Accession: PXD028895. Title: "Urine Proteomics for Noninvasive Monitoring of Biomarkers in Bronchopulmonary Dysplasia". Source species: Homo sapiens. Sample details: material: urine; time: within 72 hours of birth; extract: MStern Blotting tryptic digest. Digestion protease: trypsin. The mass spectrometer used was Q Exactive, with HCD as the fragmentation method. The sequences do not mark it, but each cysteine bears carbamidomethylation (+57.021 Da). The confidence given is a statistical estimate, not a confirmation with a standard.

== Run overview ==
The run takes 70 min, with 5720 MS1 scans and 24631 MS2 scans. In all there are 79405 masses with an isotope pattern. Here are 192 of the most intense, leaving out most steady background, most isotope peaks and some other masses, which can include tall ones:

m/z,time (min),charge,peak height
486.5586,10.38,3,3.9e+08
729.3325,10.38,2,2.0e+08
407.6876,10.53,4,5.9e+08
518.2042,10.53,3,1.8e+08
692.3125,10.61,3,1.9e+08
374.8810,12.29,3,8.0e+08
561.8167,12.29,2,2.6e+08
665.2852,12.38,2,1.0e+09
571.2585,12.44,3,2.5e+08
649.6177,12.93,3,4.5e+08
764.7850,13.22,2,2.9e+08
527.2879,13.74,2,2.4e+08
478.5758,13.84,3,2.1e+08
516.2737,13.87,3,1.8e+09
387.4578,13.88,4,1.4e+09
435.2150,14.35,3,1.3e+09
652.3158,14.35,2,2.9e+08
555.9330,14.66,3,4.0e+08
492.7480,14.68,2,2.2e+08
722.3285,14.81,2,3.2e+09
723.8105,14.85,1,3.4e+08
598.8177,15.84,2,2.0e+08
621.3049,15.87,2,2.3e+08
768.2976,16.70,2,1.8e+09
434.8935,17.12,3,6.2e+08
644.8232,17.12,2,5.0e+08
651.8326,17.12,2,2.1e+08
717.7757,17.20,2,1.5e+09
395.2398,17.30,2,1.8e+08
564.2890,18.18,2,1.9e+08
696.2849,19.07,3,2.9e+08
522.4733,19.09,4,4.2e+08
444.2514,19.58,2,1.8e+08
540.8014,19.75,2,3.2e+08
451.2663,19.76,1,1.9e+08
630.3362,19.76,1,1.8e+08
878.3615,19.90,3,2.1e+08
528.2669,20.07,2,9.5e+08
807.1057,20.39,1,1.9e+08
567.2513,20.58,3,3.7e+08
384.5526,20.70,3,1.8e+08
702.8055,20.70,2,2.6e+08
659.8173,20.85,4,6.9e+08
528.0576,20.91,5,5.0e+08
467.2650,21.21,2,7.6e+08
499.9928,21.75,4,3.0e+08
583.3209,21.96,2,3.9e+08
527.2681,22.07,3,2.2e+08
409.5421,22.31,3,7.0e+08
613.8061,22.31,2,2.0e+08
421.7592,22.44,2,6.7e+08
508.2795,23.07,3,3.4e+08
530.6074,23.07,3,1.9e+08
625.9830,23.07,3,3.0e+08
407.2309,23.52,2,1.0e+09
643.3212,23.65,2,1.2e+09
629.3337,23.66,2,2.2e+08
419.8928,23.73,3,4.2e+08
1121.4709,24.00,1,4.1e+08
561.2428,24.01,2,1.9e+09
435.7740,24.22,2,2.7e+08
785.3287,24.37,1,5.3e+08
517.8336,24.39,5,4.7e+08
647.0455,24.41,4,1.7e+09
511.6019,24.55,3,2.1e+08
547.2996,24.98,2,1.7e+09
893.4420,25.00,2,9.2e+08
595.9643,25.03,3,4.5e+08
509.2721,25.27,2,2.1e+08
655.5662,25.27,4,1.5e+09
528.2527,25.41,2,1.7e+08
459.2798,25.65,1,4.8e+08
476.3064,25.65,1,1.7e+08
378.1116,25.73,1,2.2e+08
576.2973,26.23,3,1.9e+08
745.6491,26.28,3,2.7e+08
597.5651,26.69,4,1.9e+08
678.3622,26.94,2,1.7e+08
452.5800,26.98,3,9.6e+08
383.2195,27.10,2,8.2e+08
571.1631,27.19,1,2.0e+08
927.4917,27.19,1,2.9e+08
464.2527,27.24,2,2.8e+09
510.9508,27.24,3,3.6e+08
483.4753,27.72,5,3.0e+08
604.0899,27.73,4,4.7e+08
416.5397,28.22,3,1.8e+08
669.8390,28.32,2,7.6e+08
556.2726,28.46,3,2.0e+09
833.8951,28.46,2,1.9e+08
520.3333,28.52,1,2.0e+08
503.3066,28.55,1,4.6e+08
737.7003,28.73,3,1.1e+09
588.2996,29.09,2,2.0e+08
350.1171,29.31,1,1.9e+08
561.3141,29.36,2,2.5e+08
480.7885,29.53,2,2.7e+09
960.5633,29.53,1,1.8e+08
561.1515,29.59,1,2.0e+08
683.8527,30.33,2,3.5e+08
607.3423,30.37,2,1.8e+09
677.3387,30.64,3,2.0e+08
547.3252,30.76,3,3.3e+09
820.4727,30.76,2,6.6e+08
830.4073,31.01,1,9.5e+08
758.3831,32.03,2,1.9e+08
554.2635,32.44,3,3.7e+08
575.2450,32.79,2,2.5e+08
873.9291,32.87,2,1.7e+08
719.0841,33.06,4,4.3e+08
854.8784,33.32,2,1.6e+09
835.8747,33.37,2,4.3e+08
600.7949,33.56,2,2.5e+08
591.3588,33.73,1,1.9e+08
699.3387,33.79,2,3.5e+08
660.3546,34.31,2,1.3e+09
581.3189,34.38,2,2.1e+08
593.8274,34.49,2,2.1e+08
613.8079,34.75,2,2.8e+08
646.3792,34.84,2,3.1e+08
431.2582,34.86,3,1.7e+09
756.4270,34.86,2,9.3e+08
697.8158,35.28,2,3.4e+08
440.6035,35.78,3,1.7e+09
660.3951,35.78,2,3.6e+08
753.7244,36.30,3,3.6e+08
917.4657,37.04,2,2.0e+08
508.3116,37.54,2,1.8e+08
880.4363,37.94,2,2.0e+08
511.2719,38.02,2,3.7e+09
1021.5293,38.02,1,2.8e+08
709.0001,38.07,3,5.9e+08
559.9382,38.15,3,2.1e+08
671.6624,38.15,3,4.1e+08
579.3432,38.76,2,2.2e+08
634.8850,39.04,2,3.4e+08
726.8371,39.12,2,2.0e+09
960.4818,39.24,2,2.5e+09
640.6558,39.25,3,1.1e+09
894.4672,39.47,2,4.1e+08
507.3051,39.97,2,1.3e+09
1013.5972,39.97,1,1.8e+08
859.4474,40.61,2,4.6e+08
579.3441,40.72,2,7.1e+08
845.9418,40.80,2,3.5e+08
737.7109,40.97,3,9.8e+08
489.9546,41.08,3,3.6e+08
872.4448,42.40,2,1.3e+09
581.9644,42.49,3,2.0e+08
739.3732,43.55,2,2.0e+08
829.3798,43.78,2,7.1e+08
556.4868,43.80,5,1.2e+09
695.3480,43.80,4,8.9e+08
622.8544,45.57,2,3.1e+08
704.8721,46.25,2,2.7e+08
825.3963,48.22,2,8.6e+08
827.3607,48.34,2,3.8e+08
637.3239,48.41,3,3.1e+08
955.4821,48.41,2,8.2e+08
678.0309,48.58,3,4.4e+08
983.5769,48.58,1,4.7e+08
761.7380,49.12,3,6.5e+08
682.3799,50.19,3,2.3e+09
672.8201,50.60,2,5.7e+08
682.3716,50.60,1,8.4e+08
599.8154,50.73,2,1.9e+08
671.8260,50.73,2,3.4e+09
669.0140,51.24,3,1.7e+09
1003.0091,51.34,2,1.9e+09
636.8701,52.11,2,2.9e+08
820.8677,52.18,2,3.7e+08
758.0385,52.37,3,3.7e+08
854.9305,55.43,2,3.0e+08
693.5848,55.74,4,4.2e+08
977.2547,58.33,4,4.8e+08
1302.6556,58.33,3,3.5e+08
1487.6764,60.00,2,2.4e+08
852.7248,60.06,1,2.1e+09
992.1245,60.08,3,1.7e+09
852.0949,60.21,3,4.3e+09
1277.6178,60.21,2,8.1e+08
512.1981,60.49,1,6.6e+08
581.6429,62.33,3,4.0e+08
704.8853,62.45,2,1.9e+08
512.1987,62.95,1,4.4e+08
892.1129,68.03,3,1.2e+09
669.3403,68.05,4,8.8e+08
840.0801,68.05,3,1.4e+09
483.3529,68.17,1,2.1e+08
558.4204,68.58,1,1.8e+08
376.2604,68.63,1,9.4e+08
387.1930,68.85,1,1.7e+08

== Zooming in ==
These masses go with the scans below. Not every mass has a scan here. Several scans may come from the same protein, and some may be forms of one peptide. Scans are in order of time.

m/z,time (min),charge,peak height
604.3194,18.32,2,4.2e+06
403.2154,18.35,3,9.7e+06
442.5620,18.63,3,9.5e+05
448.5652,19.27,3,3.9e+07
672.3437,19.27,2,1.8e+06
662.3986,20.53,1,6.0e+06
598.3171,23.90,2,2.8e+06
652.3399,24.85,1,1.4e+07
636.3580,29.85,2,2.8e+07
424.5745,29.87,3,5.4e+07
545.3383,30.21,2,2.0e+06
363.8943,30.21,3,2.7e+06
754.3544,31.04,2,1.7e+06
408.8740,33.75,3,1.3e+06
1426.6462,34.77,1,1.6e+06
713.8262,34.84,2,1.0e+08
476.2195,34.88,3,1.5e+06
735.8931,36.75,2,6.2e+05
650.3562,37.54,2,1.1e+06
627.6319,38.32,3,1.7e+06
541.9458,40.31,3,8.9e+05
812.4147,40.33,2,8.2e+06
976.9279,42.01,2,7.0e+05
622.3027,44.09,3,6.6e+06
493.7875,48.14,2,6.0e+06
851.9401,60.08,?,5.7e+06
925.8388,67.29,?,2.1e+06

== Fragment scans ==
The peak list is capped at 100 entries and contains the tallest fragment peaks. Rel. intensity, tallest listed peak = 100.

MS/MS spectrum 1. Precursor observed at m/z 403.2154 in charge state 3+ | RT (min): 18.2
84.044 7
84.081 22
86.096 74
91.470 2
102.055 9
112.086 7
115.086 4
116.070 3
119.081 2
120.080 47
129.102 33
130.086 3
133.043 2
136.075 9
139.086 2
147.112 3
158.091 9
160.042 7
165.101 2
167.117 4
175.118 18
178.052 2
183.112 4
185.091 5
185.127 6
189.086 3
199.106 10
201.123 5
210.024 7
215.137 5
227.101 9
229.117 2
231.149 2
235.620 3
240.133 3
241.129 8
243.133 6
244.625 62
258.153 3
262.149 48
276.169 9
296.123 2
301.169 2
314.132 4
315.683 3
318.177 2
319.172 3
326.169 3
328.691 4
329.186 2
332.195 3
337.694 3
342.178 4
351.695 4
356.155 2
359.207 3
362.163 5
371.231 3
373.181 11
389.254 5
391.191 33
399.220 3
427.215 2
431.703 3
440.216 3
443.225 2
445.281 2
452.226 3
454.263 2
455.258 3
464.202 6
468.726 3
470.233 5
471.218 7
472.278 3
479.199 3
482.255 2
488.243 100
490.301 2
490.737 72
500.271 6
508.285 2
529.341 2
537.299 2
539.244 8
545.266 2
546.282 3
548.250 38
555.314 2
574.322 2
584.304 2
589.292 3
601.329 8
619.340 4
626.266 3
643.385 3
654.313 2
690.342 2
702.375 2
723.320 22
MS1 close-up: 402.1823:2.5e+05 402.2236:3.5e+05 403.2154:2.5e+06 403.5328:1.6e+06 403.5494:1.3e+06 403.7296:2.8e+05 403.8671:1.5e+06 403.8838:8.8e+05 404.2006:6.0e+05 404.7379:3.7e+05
Peak annotations:
- y_1 +R, 175.118
- y_2 +S, 262.149
- y_3 +E, 391.191
- y_4 +P, 488.243
- y_4^2, 244.625
- y_5 +T, 589.292
- y_6 +T, 690.342
- b_2 +FK, 276.169
- b_3 +I, 389.254
- b_5 +ET, 619.340
- y_1-NH3, 158.091
- y_3-H2O, 373.181
- y_4-H2O, 470.233
- y_4-NH3, 471.218
- y_4-H2O^2, 235.620
- b_5-H2O, 601.329
- b_5-H2O^2, 301.169
- b_6-H2O, 702.375
- b_6-H2O^2, 351.695
- internal TP, 199.106
- internal IE-CO, 215.137
- internal PE, 227.101
- internal IE, 243.133
- internal PES-H2O, 296.123
- internal PES, 314.132
- immonium E-H2O, 84.044
- immonium K-NH3, 84.081
- immonium L/I, 86.096
- immonium E, 102.055
- immonium R-NH3, 112.086
- immonium F, 120.080
Leading candidate: FKIETTPESR
Reliability: 99%
Source protein: Vascular cell adhesion protein 1 (VCAM1, P19320)

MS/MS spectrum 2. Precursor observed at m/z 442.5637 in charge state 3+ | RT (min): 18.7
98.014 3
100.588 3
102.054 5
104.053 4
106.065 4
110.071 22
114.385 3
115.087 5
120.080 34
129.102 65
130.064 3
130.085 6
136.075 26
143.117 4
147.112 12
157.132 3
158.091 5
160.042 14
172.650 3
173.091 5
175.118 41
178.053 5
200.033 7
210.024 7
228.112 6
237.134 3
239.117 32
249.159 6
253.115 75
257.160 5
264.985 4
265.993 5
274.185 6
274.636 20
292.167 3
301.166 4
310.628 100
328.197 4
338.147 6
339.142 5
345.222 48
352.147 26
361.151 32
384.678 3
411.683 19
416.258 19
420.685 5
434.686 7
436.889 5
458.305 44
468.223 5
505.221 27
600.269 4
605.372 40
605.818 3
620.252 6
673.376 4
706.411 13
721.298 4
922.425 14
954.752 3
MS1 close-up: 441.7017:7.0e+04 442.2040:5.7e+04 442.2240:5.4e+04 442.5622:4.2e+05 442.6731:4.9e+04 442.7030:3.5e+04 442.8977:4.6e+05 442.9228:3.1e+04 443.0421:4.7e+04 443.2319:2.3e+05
Peak annotations:
- y_1 +R, 175.118
- y_2 +V, 274.185
- y_3 +A, 345.222
- y_4 +L, 458.305
- y_5 +F, 605.372
- b_4, 505.221
- b_4^2, 253.115
- b_5 +D, 620.252
- b_5^2, 310.628
- b_6 +T, 721.298
- b_6^2, 361.151
- b_7^2 +F, 434.686
- y_1-NH3, 158.091
- y_2-NH3, 257.160
- y_3-NH3, 328.197
- b_6-H2O^2, 352.147
- immonium H, 110.071
- immonium F, 120.080
Leading candidate: NRD[Dehydrated]HDTFLAVR
Reliability: 85%
Source protein: Vesicular integral-membrane protein VIP36 (LMAN2, Q12907)

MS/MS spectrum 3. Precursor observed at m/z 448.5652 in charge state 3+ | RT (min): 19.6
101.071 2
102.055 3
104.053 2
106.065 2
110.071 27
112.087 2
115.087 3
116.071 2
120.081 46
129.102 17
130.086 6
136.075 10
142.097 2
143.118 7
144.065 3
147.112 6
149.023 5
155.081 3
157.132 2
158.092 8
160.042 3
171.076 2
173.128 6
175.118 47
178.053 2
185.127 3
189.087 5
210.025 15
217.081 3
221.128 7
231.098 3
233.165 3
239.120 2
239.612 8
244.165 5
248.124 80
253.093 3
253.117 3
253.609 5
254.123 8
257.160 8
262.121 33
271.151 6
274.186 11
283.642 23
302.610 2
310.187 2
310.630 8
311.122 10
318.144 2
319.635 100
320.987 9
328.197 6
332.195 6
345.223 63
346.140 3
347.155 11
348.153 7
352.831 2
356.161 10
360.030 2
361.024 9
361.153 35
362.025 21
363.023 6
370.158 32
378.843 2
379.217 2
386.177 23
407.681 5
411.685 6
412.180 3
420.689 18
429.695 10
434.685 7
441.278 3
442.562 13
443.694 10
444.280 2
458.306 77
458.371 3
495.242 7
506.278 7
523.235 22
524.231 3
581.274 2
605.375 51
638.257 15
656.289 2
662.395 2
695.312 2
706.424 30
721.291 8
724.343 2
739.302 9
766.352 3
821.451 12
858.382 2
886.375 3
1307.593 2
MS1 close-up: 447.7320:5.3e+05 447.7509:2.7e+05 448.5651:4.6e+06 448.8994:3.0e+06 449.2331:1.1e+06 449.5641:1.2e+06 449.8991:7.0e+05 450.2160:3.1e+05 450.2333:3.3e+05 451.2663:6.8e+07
Against scan 2, the neutral mass is about 18.00 Da heavier. The peaks in common include scan 2's y_1, y_2, y_3, y_4 and y_5. Moved by the same mass, divided by the ion's charge: that scan's b_4 to 523.235, b_4^2 to 262.121, b_5 to 638.257, b_5^2 to 319.635, b_6 to 739.302.
Peak annotations:
- y_1 +R, 175.118
- y_2 +V, 274.186
- y_3 +A, 345.223
- y_4 +L, 458.306
- y_5 +F, 605.375
- y_6 +T, 706.424
- y_7 +D, 821.451
- b_2 +NR, 271.151
- b_3 +D, 386.177
- b_4 +H, 523.235
- b_4^2, 262.121
- b_5 +D, 638.257
- b_5^2, 319.635
- b_6 +T, 739.302
- b_6^2, 370.158
- b_7 +F, 886.375
- b_7^2, 443.694
- y_1-NH3, 158.092
- y_2-NH3, 257.160
- y_3-NH3, 328.197
- y_4-NH3, 441.278
- b_2-NH3, 254.123
- b_4-H2O^2, 253.117
- b_4-NH3^2, 253.609
- b_5-H2O^2, 310.630
- b_5-NH3^2, 311.122
- b_6-H2O^2, 361.153
- b_7-H2O^2, 434.685
- a_4, 495.242
- a_7, 858.382
- precursor-H2O^3, 442.562
- internal LA-CO, 157.132
- internal LA, 185.127
- internal DT-CO, 189.087
- internal DT, 217.081
- internal DH, 253.093
- internal FLA, 332.195
- immonium H, 110.071
- immonium R-NH3, 112.087
- immonium F, 120.081
Leading candidate: NRDHDTFLAVR
Reliability: 99%
Source protein: Vesicular integral-membrane protein VIP36 (LMAN2, Q12907)

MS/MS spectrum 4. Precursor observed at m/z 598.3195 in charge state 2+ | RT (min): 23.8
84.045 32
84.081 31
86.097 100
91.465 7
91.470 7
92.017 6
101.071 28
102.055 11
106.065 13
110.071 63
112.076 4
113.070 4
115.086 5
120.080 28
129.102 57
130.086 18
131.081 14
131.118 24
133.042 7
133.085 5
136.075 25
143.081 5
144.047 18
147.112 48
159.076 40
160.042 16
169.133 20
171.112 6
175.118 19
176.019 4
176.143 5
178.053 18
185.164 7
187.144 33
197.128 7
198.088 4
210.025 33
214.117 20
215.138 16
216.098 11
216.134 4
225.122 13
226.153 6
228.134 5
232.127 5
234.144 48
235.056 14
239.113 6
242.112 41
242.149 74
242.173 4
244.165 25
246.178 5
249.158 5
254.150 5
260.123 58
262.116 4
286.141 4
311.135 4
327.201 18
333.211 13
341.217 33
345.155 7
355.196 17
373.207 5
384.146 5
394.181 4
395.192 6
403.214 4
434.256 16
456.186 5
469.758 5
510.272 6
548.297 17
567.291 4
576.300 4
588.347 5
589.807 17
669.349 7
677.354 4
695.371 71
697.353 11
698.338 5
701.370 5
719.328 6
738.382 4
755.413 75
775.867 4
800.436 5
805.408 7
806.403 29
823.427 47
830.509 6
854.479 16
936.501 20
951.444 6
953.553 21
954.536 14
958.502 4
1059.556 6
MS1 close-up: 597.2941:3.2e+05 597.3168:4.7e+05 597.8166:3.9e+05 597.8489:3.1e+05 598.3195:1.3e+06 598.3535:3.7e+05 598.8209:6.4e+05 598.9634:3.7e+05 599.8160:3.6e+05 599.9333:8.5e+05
Peak annotations:
- y_1 +K, 147.112
- y_2 +S, 234.144
- y_3 +V, 333.211
- y_4 +T, 434.256
- y_5 +N, 548.297
- y_6 +F, 695.371
- y_7 +Q, 823.427
- y_8 +L, 936.501
- b_2 +TG, 159.076
- b_3 +T, 260.123
- b_4 +L, 373.207
- y_1-H2O, 129.102
- y_1-NH3, 130.086
- y_2-H2O, 216.134
- y_6-H2O, 677.354
- y_7-H2O, 805.408
- y_7-NH3, 806.403
- y_7-H2O^2, 403.214
- y_9-H2O^2, 510.272
- b_3-H2O, 242.112
- b_4-H2O, 355.196
- a_2, 131.081
- a_3, 232.127
- precursor-NH3^2, 589.807
- immonium Q-NH3, 84.045
- immonium K-NH3, 84.081
- immonium L/I, 86.097
- immonium Q, 101.071
- immonium F, 120.080
Leading candidate: TGTLQFNTVSK
Reliability: 99%
Source protein: Junctional adhesion molecule B (JAM2, P57087)

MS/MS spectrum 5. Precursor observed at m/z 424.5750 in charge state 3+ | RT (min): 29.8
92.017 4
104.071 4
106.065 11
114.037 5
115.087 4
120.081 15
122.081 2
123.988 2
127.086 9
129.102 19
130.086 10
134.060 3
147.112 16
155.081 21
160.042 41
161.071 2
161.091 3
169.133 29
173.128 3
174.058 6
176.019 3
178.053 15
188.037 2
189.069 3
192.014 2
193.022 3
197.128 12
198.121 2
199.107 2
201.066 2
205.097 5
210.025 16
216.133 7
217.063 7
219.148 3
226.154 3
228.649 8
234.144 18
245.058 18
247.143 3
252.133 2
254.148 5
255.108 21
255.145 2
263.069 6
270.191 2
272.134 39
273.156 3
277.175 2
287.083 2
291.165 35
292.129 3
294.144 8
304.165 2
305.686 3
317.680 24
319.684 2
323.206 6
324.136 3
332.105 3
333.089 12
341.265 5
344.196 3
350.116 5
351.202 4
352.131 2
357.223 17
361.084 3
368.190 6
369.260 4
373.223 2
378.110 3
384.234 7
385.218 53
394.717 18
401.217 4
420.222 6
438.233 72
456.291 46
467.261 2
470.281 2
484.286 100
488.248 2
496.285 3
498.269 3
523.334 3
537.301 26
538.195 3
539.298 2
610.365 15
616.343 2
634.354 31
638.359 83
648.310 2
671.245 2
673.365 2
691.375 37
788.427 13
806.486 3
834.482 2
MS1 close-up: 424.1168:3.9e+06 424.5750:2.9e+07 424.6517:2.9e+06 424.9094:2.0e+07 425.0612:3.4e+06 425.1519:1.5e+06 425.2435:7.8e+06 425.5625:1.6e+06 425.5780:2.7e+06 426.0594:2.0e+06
Peak annotations:
- y_1 +K, 147.112
- y_2 +S, 234.144
- y_3 +G, 291.165
- y_4 +F, 438.233
- y_5 +V, 537.301
- y_6 +P, 634.354
- y_6^2, 317.680
- y_7 +G, 691.375
- y_8 +P, 788.427
- y_8^2, 394.717
- b_2 +DR, 272.134
- b_3 +L, 385.218
- b_4 +V, 484.286
- b_6 +PG, 638.359
- b_6^2, 319.684
- b_8 +PV, 834.482
- y_1-H2O, 129.102
- y_1-NH3, 130.086
- y_2-H2O, 216.133
- y_3-H2O, 273.156
- y_4-H2O, 420.222
- y_6-H2O, 616.343
- y_7-H2O, 673.365
- b_2-NH3, 255.108
- b_3-NH3, 368.190
- b_4-NH3, 467.261
- a_3, 357.223
- a_4, 456.291
- a_6, 610.365
- a_8, 806.486
- internal PG-CO, 127.086
- internal PG, 155.081
- internal VP-CO, 169.133
- internal VP, 197.128
- internal FG, 205.097
- internal VF-CO, 219.148
- internal VF, 247.143
- internal PGP, 252.133
- internal VPG, 254.148
- internal RL, 270.191
- internal FGS, 292.129
- internal VFG, 304.165
- internal PVF, 344.196
- internal VPGP, 351.202
- internal RLV, 369.260
- internal GPVF, 401.217
- internal PVFGS, 488.248
- internal PGPVF, 498.269
- immonium F, 120.081
Leading candidate: DRLVPGPVFGSK
Reliability: 99%
Source protein: Vesicular integral-membrane protein VIP36 (LMAN2, Q12907)

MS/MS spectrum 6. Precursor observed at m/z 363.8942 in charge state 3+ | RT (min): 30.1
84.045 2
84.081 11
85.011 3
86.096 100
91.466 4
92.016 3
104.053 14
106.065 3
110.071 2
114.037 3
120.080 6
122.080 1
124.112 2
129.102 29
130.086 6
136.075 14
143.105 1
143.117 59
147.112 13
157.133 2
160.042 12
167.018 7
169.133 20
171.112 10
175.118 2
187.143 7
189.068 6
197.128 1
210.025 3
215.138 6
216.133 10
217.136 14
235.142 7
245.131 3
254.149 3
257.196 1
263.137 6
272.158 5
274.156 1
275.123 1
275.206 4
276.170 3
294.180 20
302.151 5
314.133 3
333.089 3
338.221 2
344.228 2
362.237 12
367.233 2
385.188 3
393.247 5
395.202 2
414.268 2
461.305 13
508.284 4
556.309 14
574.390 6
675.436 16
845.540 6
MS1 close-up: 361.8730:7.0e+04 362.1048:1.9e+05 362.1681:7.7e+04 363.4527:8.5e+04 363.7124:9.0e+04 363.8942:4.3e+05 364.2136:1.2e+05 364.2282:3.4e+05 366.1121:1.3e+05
Peak annotations:
- y_1 +K, 147.112
- y_2 +K, 275.206
- y_3 +S, 362.237
- y_4 +V, 461.305
- y_5 +L, 574.390
- y_6 +T, 675.436
- y_6^2, 338.221
- y_8 +GI, 845.540
- b_2 +IM, 245.131
- b_3 +G, 302.151
- y_1-H2O, 129.102
- y_1-NH3, 130.086
- y_2-H2O, 257.196
- y_3-H2O, 344.228
- y_8-H2O^2, 414.268
- a_2, 217.136
- a_3, 274.156
- internal GI-CO, 143.117
- internal GI, 171.112
- internal IT-CO, 187.143
- internal MG, 189.068
- internal IT-H2O, 197.128
- internal IT, 215.138
- internal SK, 216.133
- internal GIT-H2O, 254.149
- internal GIT, 272.158
- immonium K-NH3, 84.081
- immonium L/I, 86.096
- immonium M, 104.053
Leading candidate: IMGITLVSKK
Reliability: 99%
Source protein: Lymphatic vessel endothelial hyaluronic acid receptor 1 (LYVE1, Q9Y5Y7)

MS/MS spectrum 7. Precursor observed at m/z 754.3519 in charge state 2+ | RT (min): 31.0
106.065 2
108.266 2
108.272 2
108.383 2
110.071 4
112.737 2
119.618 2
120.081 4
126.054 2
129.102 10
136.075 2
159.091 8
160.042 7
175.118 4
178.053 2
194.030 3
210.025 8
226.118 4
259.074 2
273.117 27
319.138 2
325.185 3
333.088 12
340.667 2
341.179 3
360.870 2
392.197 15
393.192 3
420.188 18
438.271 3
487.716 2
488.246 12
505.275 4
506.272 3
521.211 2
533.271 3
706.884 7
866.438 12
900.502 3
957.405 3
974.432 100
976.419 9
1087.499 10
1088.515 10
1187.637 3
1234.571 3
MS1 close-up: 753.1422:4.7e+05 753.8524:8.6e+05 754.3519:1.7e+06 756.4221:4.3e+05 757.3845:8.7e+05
Peak annotations:
- y_1 +R, 175.118
- y_4 +EGC, 521.211
- y_8, 974.432
- y_8^2, 487.716
- y_9 +I, 1087.499
- y_10 +F, 1234.571
- b_3 +TGN, 273.117
- b_4 +F, 420.188
- b_5 +I, 533.271
- y_8-NH3, 957.405
- a_5, 505.275
- internal GNF, 319.138
- internal PLN, 325.185
- internal IPLN, 438.271
- immonium F, 120.081
Leading candidate: TGNFIPLNEEGCR with an M+1 precursor
Reliability: 75%
Source protein: Uroplakin-1a (UPK1A, O00322), if the peptide is right

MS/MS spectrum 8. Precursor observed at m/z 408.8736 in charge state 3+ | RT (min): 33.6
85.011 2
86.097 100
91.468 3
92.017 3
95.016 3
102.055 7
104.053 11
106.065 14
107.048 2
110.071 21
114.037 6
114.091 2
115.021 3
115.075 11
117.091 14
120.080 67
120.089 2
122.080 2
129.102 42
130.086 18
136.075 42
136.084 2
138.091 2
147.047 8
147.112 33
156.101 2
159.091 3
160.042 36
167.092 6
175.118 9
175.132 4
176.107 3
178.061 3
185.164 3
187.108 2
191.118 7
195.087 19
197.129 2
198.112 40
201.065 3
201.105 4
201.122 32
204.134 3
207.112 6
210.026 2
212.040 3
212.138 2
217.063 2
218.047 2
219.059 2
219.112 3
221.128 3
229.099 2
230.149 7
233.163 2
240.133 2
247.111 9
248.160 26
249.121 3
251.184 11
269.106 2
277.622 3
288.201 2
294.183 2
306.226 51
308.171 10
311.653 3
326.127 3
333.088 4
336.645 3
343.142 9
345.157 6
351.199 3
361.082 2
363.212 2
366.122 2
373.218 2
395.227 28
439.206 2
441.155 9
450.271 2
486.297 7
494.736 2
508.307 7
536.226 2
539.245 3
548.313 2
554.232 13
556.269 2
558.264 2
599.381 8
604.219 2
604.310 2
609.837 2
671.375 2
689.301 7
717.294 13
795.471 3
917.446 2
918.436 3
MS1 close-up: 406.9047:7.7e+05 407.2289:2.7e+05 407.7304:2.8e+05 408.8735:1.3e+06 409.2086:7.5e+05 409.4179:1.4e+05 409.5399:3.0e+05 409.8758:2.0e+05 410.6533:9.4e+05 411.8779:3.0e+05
Peak annotations:
- y_1 +K, 147.112
- y_2 +T, 248.160
- y_3 +F, 395.227
- y_4 +L, 508.307
- y_5 +Y, 671.375
- y_7 +MD, 917.446
- y_9^2 +GH, 556.269
- b_3 +LGH, 308.171
- b_4 +M, 439.206
- b_5 +D, 554.232
- b_5^2, 277.622
- b_6 +Y, 717.294
- y_1-H2O, 129.102
- y_1-NH3, 130.086
- y_2-H2O, 230.149
- b_5-H2O, 536.226
- a_6, 689.301
- internal GH-CO, 167.092
- internal GH, 195.087
- internal FT-CO, 221.128
- internal FT, 249.121
- internal HM, 269.106
- internal GHM, 326.127
- internal GHMD, 441.155
- internal DYLF, 539.245
- immonium L/I, 86.097
- immonium M, 104.053
- immonium H, 110.071
- immonium F, 120.080
- immonium Y, 136.075
Leading candidate: LGHMDYLFTK
Reliability: 99%
Source protein: Uroplakin-1a (UPK1A, O00322)

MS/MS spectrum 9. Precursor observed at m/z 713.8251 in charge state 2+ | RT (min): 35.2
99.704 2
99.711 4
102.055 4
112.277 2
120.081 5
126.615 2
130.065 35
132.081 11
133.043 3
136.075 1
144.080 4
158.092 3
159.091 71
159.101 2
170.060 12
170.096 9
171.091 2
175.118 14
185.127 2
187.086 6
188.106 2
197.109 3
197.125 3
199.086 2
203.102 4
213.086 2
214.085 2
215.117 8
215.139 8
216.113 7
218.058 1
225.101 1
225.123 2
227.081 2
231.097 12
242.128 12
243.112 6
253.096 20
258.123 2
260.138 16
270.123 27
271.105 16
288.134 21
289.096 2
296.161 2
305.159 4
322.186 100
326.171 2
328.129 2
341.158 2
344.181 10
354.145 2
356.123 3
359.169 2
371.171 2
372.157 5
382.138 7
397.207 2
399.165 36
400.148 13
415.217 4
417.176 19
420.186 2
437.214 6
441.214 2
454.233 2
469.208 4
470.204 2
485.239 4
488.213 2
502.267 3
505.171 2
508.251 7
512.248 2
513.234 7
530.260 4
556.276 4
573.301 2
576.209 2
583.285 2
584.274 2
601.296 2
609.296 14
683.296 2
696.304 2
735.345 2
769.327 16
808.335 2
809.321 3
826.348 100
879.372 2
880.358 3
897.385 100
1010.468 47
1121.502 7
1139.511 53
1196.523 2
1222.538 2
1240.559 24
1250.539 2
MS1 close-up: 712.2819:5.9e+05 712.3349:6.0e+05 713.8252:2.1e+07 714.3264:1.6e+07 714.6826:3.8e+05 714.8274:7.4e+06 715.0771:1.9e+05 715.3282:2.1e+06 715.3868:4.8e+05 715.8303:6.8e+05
Peak annotations:
- y_1 +R, 175.118
- y_2 +F, 322.186
- y_3 +D, 437.214
- y_4 +A, 508.251
- y_5 +T, 609.296
- y_6 +C, 769.327
- y_7 +G, 826.348
- y_8 +A, 897.385
- y_9 +L, 1010.468
- y_10 +E, 1139.511
- y_11 +T, 1240.559
- b_2 +WT, 288.134
- b_3 +E, 417.176
- b_4 +L, 530.260
- b_5 +A, 601.296
- y_1-NH3, 158.092
- y_2-NH3, 305.159
- y_3-NH3, 420.186
- y_7-H2O, 808.335
- y_7-NH3, 809.321
- y_8-H2O, 879.372
- y_8-NH3, 880.358
- y_10-H2O, 1121.502
- y_11-H2O, 1222.538
- b_2-H2O, 270.123
- b_3-H2O, 399.165
- b_4-H2O, 512.248
- b_5-H2O, 583.285
- a_2, 260.138
- a_4, 502.267
- a_5, 573.301
- internal LA, 185.127
- internal TE-CO, 203.102
- internal TE-H2O, 213.086
- internal GC, 218.058
- internal TE, 231.097
- internal AGC, 289.096
- internal TEL-H2O, 326.171
- internal TEL, 344.181
- internal TELA, 415.217
- immonium E, 102.055
- immonium F, 120.081
- immonium C(cam), 133.043
- immonium W, 159.091
Leading candidate: WTELAGCTADFR
Reliability: 99%
Source protein: Vesicular integral-membrane protein VIP36 (LMAN2, Q12907)

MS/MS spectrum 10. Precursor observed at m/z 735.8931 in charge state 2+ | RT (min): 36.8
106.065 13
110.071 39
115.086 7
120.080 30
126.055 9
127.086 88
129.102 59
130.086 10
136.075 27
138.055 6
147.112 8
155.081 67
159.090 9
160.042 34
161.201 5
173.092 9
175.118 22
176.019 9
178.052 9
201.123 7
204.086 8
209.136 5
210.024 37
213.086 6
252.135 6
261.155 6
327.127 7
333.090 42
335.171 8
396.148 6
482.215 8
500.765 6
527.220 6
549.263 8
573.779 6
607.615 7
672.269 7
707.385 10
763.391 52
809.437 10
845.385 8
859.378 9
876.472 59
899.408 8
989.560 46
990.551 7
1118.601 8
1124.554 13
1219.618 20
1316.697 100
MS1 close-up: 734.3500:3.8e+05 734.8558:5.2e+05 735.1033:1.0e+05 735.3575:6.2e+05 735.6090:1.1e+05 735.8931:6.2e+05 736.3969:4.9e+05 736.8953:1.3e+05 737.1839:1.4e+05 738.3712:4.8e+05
Peak annotations:
- y_1 +R, 175.118
- y_7, 763.391
- y_8 +I, 876.472
- y_9 +L, 989.560
- y_10 +E, 1118.601
- y_12 +PT, 1316.697
- y_13^2 +P, 707.385
- b_2 +GP, 155.081
- b_3 +P, 252.135
- b_8, 809.437
- b_4-H2O, 335.171
- a_2, 127.086
- internal TA, 173.092
- internal VT, 201.123
Leading candidate: GPPTELITSEVTAR
Reliability: 99%
Source protein: Collagen alpha-1(XIV) chain (COL14A1, Q05707)

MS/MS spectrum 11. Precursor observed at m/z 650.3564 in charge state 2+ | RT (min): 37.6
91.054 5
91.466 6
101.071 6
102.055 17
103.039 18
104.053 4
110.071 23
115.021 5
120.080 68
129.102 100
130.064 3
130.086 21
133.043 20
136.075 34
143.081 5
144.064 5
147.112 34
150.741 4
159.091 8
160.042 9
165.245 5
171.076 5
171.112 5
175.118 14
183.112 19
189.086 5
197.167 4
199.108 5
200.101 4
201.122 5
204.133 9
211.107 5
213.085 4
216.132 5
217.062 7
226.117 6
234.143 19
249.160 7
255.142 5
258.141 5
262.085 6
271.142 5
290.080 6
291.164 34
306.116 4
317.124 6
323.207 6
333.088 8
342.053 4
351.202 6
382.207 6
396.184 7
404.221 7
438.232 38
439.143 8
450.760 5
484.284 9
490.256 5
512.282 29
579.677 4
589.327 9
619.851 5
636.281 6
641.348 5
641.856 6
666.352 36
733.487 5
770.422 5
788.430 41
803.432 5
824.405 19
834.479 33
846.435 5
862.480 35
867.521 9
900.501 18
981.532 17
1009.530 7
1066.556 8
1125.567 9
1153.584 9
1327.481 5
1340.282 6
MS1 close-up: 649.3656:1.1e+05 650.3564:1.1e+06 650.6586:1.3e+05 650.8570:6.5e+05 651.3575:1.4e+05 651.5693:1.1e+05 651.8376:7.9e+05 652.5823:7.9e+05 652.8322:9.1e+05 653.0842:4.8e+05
Against scan 5, this peptide measures about 28.00 Da heavier. Shared peaks include scan 5's y_1, y_2, y_3, y_4 and y_8. Moved by the same mass: scan 5's b_4 to 512.282, b_6 to 666.352, b_8 to 862.480.
Peak annotations:
- y_1 +K, 147.112
- y_2 +S, 234.143
- y_3 +G, 291.164
- y_4 +F, 438.232
- y_8, 788.430
- b_4, 512.282
- b_6 +PG, 666.352
- b_7^2 +P, 382.207
- b_8 +V, 862.480
- b_9 +F, 1009.530
- b_10 +G, 1066.556
- b_11 +S, 1153.584
- y_1-H2O, 129.102
- y_1-NH3, 130.086
- y_2-H2O, 216.132
- y_8-H2O, 770.422
- b_3-NH3, 396.184
- a_4, 484.284
- a_8, 834.479
- precursor-H2O^2, 641.348
- precursor-NH3^2, 641.856
- internal VPGP, 351.202
- immonium F, 120.080
Leading candidate: [Formyl]-DRLVPGPVFGSK
Reliability: 70%
Source protein: Vesicular integral-membrane protein VIP36 (LMAN2, Q12907), if the peptide is right

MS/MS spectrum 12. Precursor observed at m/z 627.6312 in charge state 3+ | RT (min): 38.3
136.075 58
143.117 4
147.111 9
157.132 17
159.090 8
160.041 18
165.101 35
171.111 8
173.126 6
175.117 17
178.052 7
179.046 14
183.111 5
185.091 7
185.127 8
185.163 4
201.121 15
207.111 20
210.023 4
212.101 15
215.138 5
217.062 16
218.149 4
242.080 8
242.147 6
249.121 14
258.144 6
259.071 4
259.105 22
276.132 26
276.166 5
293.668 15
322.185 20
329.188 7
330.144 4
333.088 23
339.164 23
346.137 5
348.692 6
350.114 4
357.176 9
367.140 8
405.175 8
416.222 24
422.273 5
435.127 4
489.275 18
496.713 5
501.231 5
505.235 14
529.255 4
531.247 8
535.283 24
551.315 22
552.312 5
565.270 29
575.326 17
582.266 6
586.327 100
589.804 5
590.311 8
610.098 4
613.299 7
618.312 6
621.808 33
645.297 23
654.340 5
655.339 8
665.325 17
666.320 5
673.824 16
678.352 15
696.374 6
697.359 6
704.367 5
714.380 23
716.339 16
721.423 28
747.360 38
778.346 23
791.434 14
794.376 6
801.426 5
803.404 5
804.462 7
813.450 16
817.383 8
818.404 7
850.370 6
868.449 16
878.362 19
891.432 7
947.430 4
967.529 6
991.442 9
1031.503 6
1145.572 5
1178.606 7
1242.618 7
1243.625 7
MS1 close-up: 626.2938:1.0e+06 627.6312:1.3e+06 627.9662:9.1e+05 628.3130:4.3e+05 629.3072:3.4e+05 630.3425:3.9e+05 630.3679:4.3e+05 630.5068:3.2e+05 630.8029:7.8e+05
Peak annotations:
- y_1 +K, 147.111
- y_3 +FK, 422.273
- y_4 +E, 551.315
- y_4^2, 276.166
- y_6 +GL, 721.423
- y_7 +M[Oxidation], 868.449
- y_8 +Y, 1031.503
- y_9 +N, 1145.572
- y_10 +P, 1242.618
- y_10^2, 621.808
- y_11^2 +S, 665.325
- b_2 +FQ, 276.132
- b_3 +E, 405.175
- b_7, 850.370
- y_10-CH4SO, 1178.606
- y_10-NH3^2, 613.299
- y_13-H2O^2, 794.376
- b_2-NH3, 259.105
- immonium Y, 136.075
- y_10 M+1, 1243.625
Leading candidate: FQEFSPNYM[Oxidation]GLEFKK
Reliability: 90%
Source protein: Ephrin-B1 (EFNB1, P98172)

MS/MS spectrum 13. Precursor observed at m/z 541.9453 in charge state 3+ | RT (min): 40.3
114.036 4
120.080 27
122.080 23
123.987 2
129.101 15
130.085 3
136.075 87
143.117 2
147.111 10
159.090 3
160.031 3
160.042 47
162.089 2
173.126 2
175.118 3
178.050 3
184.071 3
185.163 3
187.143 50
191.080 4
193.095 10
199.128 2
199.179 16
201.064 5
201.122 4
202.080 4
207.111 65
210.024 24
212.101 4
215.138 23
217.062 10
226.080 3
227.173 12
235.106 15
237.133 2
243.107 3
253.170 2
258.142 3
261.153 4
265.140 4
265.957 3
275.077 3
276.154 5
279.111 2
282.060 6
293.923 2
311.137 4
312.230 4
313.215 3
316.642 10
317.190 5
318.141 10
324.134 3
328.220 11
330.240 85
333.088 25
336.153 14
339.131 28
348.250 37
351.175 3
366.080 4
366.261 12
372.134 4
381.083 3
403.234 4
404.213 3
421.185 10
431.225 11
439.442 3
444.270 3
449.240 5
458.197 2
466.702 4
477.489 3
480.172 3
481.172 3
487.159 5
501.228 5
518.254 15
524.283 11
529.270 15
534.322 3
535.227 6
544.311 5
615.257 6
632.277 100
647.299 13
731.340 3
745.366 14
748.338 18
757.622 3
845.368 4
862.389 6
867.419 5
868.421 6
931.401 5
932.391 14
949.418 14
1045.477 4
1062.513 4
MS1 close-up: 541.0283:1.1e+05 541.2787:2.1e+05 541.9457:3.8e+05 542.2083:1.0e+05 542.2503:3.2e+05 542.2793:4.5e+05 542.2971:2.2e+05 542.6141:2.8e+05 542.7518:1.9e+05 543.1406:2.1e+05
Peak annotations:
- y_1 +K, 147.111
- y_2 +E, 276.154
- y_3 +Q, 404.213
- y_4 +N, 518.254
- y_5 +E, 647.299
- y_6 +T, 748.338
- y_7 +N, 862.389
- y_8 +S, 949.418
- y_9 +L, 1062.513
- b_2 +SF, 235.106
- b_3 +T, 336.153
- b_4 +I, 449.240
- y_1-H2O, 129.101
- y_1-NH3, 130.085
- y_2-H2O, 258.142
- y_4-NH3, 501.228
- y_7-NH3, 845.368
- y_8-H2O, 931.401
- y_8-NH3, 932.391
- y_8-NH3^2, 466.702
- y_9-NH3, 1045.477
- b_3-H2O, 318.141
- b_4-H2O, 431.225
- b_5-H2O, 544.311
- a_2, 207.111
- internal TIL, 328.220
- immonium F, 120.080
Leading candidate: SFTILLSNTENQEK
Reliability: 99%
Source protein: Desmocollin-2 (DSC2, Q02487)

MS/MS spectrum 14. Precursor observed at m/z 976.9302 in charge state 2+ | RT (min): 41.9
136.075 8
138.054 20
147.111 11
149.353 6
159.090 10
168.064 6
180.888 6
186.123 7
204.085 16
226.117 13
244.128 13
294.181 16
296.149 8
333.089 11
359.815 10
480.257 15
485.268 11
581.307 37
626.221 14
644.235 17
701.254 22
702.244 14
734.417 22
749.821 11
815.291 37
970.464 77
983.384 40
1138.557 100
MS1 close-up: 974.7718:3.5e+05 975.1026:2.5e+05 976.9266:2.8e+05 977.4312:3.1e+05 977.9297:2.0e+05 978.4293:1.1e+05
Peak annotations:
- y_1 +K, 147.111
- y_2 +F, 294.181
- y_3 +W, 480.257
- y_4 +T, 581.307
- y_7 +PEY, 970.464
- y_9 +PA, 1138.557
- b_5, 644.235
- b_6 +G, 701.254
- b_7 +N, 815.291
- b_9 +PA, 983.384
- b_5-H2O, 626.221
- internal DK, 244.128
- immonium Y, 136.075
- immonium W, 159.090
Leading candidate: CQ[Ammonia-loss]DKEGNPAPEYTWFK
Reliability: 70%
Source protein: Junctional adhesion molecule B (JAM2, P57087), if the peptide is right

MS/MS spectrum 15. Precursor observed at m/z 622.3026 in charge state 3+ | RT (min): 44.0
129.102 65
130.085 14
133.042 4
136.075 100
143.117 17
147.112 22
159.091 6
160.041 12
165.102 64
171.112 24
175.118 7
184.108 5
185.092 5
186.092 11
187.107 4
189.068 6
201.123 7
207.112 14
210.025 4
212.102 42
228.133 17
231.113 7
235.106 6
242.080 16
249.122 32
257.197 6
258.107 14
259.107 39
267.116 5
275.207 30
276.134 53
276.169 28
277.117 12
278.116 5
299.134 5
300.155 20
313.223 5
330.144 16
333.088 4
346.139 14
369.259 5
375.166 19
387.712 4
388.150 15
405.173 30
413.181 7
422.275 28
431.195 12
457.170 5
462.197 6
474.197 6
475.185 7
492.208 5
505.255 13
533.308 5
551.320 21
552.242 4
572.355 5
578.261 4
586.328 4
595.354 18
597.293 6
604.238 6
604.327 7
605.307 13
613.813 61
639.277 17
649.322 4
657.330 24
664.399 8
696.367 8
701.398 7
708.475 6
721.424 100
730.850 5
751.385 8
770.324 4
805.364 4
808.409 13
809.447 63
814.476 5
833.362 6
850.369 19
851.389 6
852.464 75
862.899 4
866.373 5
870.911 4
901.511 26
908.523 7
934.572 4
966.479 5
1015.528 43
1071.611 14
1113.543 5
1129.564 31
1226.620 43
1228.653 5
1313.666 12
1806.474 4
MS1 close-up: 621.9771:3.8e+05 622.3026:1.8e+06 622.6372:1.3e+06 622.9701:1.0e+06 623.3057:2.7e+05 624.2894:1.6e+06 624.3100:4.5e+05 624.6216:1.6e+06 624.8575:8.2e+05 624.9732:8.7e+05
Compared with scan 12, the neutral mass is about 15.99 Da lighter. Shared peaks include scan 12's b_2, b_3, b_7, y_1, y_3, y_4 and y_6. Shifted by that mass, divided by the ion's charge: that scan's y_7 to 852.464, y_8 to 1015.528, y_9 to 1129.564, y_10 to 1226.620, y_10^2 to 613.813.
Peak annotations:
- y_1 +K, 147.112
- y_2 +K, 275.207
- y_3 +F, 422.275
- y_4 +E, 551.320
- y_5 +L, 664.399
- y_6 +G, 721.424
- y_7 +M, 852.464
- y_8 +Y, 1015.528
- y_9 +N, 1129.564
- y_10 +P, 1226.620
- y_10^2, 613.813
- y_11 +S, 1313.666
- y_11^2, 657.330
- b_2 +FQ, 276.134
- b_3 +E, 405.173
- b_4 +F, 552.242
- b_5 +S, 639.277
- b_7 +PN, 850.369
- y_1-H2O, 129.102
- y_1-NH3, 130.085
- y_2-H2O, 257.197
- y_4-H2O, 533.308
- y_10-NH3^2, 605.307
- b_2-NH3, 259.107
- b_3-NH3, 388.150
- b_14-NH3^2, 851.389
- internal GL-CO, 143.117
- internal GL, 171.112
- internal PN-CO, 184.108
- internal SP, 185.092
- internal MG, 189.068
- internal FS-CO, 207.112
- internal PN, 212.102
- internal FS, 235.106
- internal EF-CO, 249.122
- internal QE, 258.107
- internal FK, 276.169
- internal EF, 277.117
- internal SPN, 299.134
- internal GLE, 300.155
- internal PNY, 375.166
- internal MGLE, 431.195
- internal SPNY, 462.197
- internal QEFS, 492.208
- immonium Y, 136.075
Leading candidate: FQEFSPNYMGLEFKK
Reliability: 99%
Source protein: Ephrin-B1 (EFNB1, P98172)

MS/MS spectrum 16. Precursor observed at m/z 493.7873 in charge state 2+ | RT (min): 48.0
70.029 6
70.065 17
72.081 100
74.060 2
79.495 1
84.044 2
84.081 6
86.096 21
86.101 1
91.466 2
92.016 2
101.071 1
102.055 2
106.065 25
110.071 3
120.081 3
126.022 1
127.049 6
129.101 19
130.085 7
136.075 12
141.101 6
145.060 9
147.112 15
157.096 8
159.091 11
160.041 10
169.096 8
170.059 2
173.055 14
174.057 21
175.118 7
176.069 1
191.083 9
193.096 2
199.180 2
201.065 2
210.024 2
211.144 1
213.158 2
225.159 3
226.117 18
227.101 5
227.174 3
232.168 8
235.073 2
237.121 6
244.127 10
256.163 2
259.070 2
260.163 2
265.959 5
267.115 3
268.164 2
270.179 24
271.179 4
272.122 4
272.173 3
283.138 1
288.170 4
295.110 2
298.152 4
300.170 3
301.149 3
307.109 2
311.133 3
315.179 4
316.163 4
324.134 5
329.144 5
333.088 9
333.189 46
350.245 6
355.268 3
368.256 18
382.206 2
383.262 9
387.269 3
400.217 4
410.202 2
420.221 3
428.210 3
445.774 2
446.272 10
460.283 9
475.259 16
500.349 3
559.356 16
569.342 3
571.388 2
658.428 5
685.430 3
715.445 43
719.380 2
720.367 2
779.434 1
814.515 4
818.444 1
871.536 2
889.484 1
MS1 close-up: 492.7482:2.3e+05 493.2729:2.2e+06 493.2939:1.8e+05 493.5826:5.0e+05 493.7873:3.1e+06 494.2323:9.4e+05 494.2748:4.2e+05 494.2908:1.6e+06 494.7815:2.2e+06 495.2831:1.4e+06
Peak annotations:
- y_1 +K, 147.112
- y_2 +W, 333.189
- y_3 +I, 446.272
- y_4 +L, 559.356
- y_5 +V, 658.428
- y_6 +G, 715.445
- y_7 +V, 814.515
- y_8 +G, 871.536
- b_2 +N[Deamidated]G, 173.055
- b_3 +V, 272.122
- b_4 +G, 329.144
- b_5 +V, 428.210
- y_1-H2O, 129.101
- y_1-NH3, 130.085
- y_2-H2O, 315.179
- y_2-NH3, 316.163
- b_4-H2O, 311.133
- b_5-H2O, 410.202
- a_2, 145.060
- a_3, 244.127
- a_4, 301.149
- a_5, 400.217
- internal GV, 157.096
- internal LI-CO, 199.180
- internal VL, 213.158
- internal LI, 227.174
- internal VGV, 256.163
- internal GVL, 270.179
- internal IW-CO, 272.173
- internal IW, 300.170
- internal GVLI, 383.262
- immonium V, 72.081
- immonium K-NH3, 84.081
- immonium L/I, 86.096
- immonium W, 159.091
Leading candidate: N[Deamidated]GVGVLIWK
Reliability: 99%
Source protein: Lymphatic vessel endothelial hyaluronic acid receptor 1 (LYVE1, Q9Y5Y7)

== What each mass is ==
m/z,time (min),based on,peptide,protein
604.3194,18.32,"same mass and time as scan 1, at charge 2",FKIETTPESR,VCAM1
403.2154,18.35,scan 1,FKIETTPESR,VCAM1
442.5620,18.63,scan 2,NRD[Dehydrated]HDTFLAVR,LMAN2
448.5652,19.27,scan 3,NRDHDTFLAVR,LMAN2
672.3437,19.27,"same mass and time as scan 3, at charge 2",NRDHDTFLAVR,LMAN2
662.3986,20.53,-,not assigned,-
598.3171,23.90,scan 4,TGTLQFNTVSK,JAM2
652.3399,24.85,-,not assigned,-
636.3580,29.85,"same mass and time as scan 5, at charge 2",DRLVPGPVFGSK,LMAN2
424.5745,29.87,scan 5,DRLVPGPVFGSK,LMAN2
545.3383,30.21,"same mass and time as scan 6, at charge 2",IMGITLVSKK,LYVE1
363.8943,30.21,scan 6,IMGITLVSKK,LYVE1
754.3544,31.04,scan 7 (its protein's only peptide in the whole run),TGNFIPLNEEGCR with an M+1 precursor (uncertain),"UPK1A, if the peptide is right (rests on one peptide)"
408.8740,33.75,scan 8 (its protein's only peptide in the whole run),LGHMDYLFTK,UPK1A (rests on one peptide)
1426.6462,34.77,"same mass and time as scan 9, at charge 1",WTELAGCTADFR,LMAN2
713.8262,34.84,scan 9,WTELAGCTADFR,LMAN2
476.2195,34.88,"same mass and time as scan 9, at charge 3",WTELAGCTADFR,LMAN2
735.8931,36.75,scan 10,GPPTELITSEVTAR,COL14A1
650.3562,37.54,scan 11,[Formyl]-DRLVPGPVFGSK (uncertain),"LMAN2, if the peptide is right"
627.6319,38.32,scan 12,FQEFSPNYM[Oxidation]GLEFKK,EFNB1
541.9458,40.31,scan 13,SFTILLSNTENQEK,DSC2
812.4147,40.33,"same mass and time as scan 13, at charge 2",SFTILLSNTENQEK,DSC2
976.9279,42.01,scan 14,CQ[Ammonia-loss]DKEGNPAPEYTWFK (uncertain),"JAM2, if the peptide is right"
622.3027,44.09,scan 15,FQEFSPNYMGLEFKK,EFNB1
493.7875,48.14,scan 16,N[Deamidated]GVGVLIWK,LYVE1
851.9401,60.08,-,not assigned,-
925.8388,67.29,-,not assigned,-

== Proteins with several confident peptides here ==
- Scans 2, 3, 5 and 9: 3 peptides of Vesicular integral-membrane protein VIP36 (LMAN2, Q12907). These scans cover residues 140-151 and 196-218 of its 356 residues. Scan 11 may belong here too.
- Scans 6 and 16: 2 peptides of Lymphatic vessel endothelial hyaluronic acid receptor 1 (LYVE1, Q9Y5Y7). These scans cover residues 38-47 and 109-117 of its 322 residues.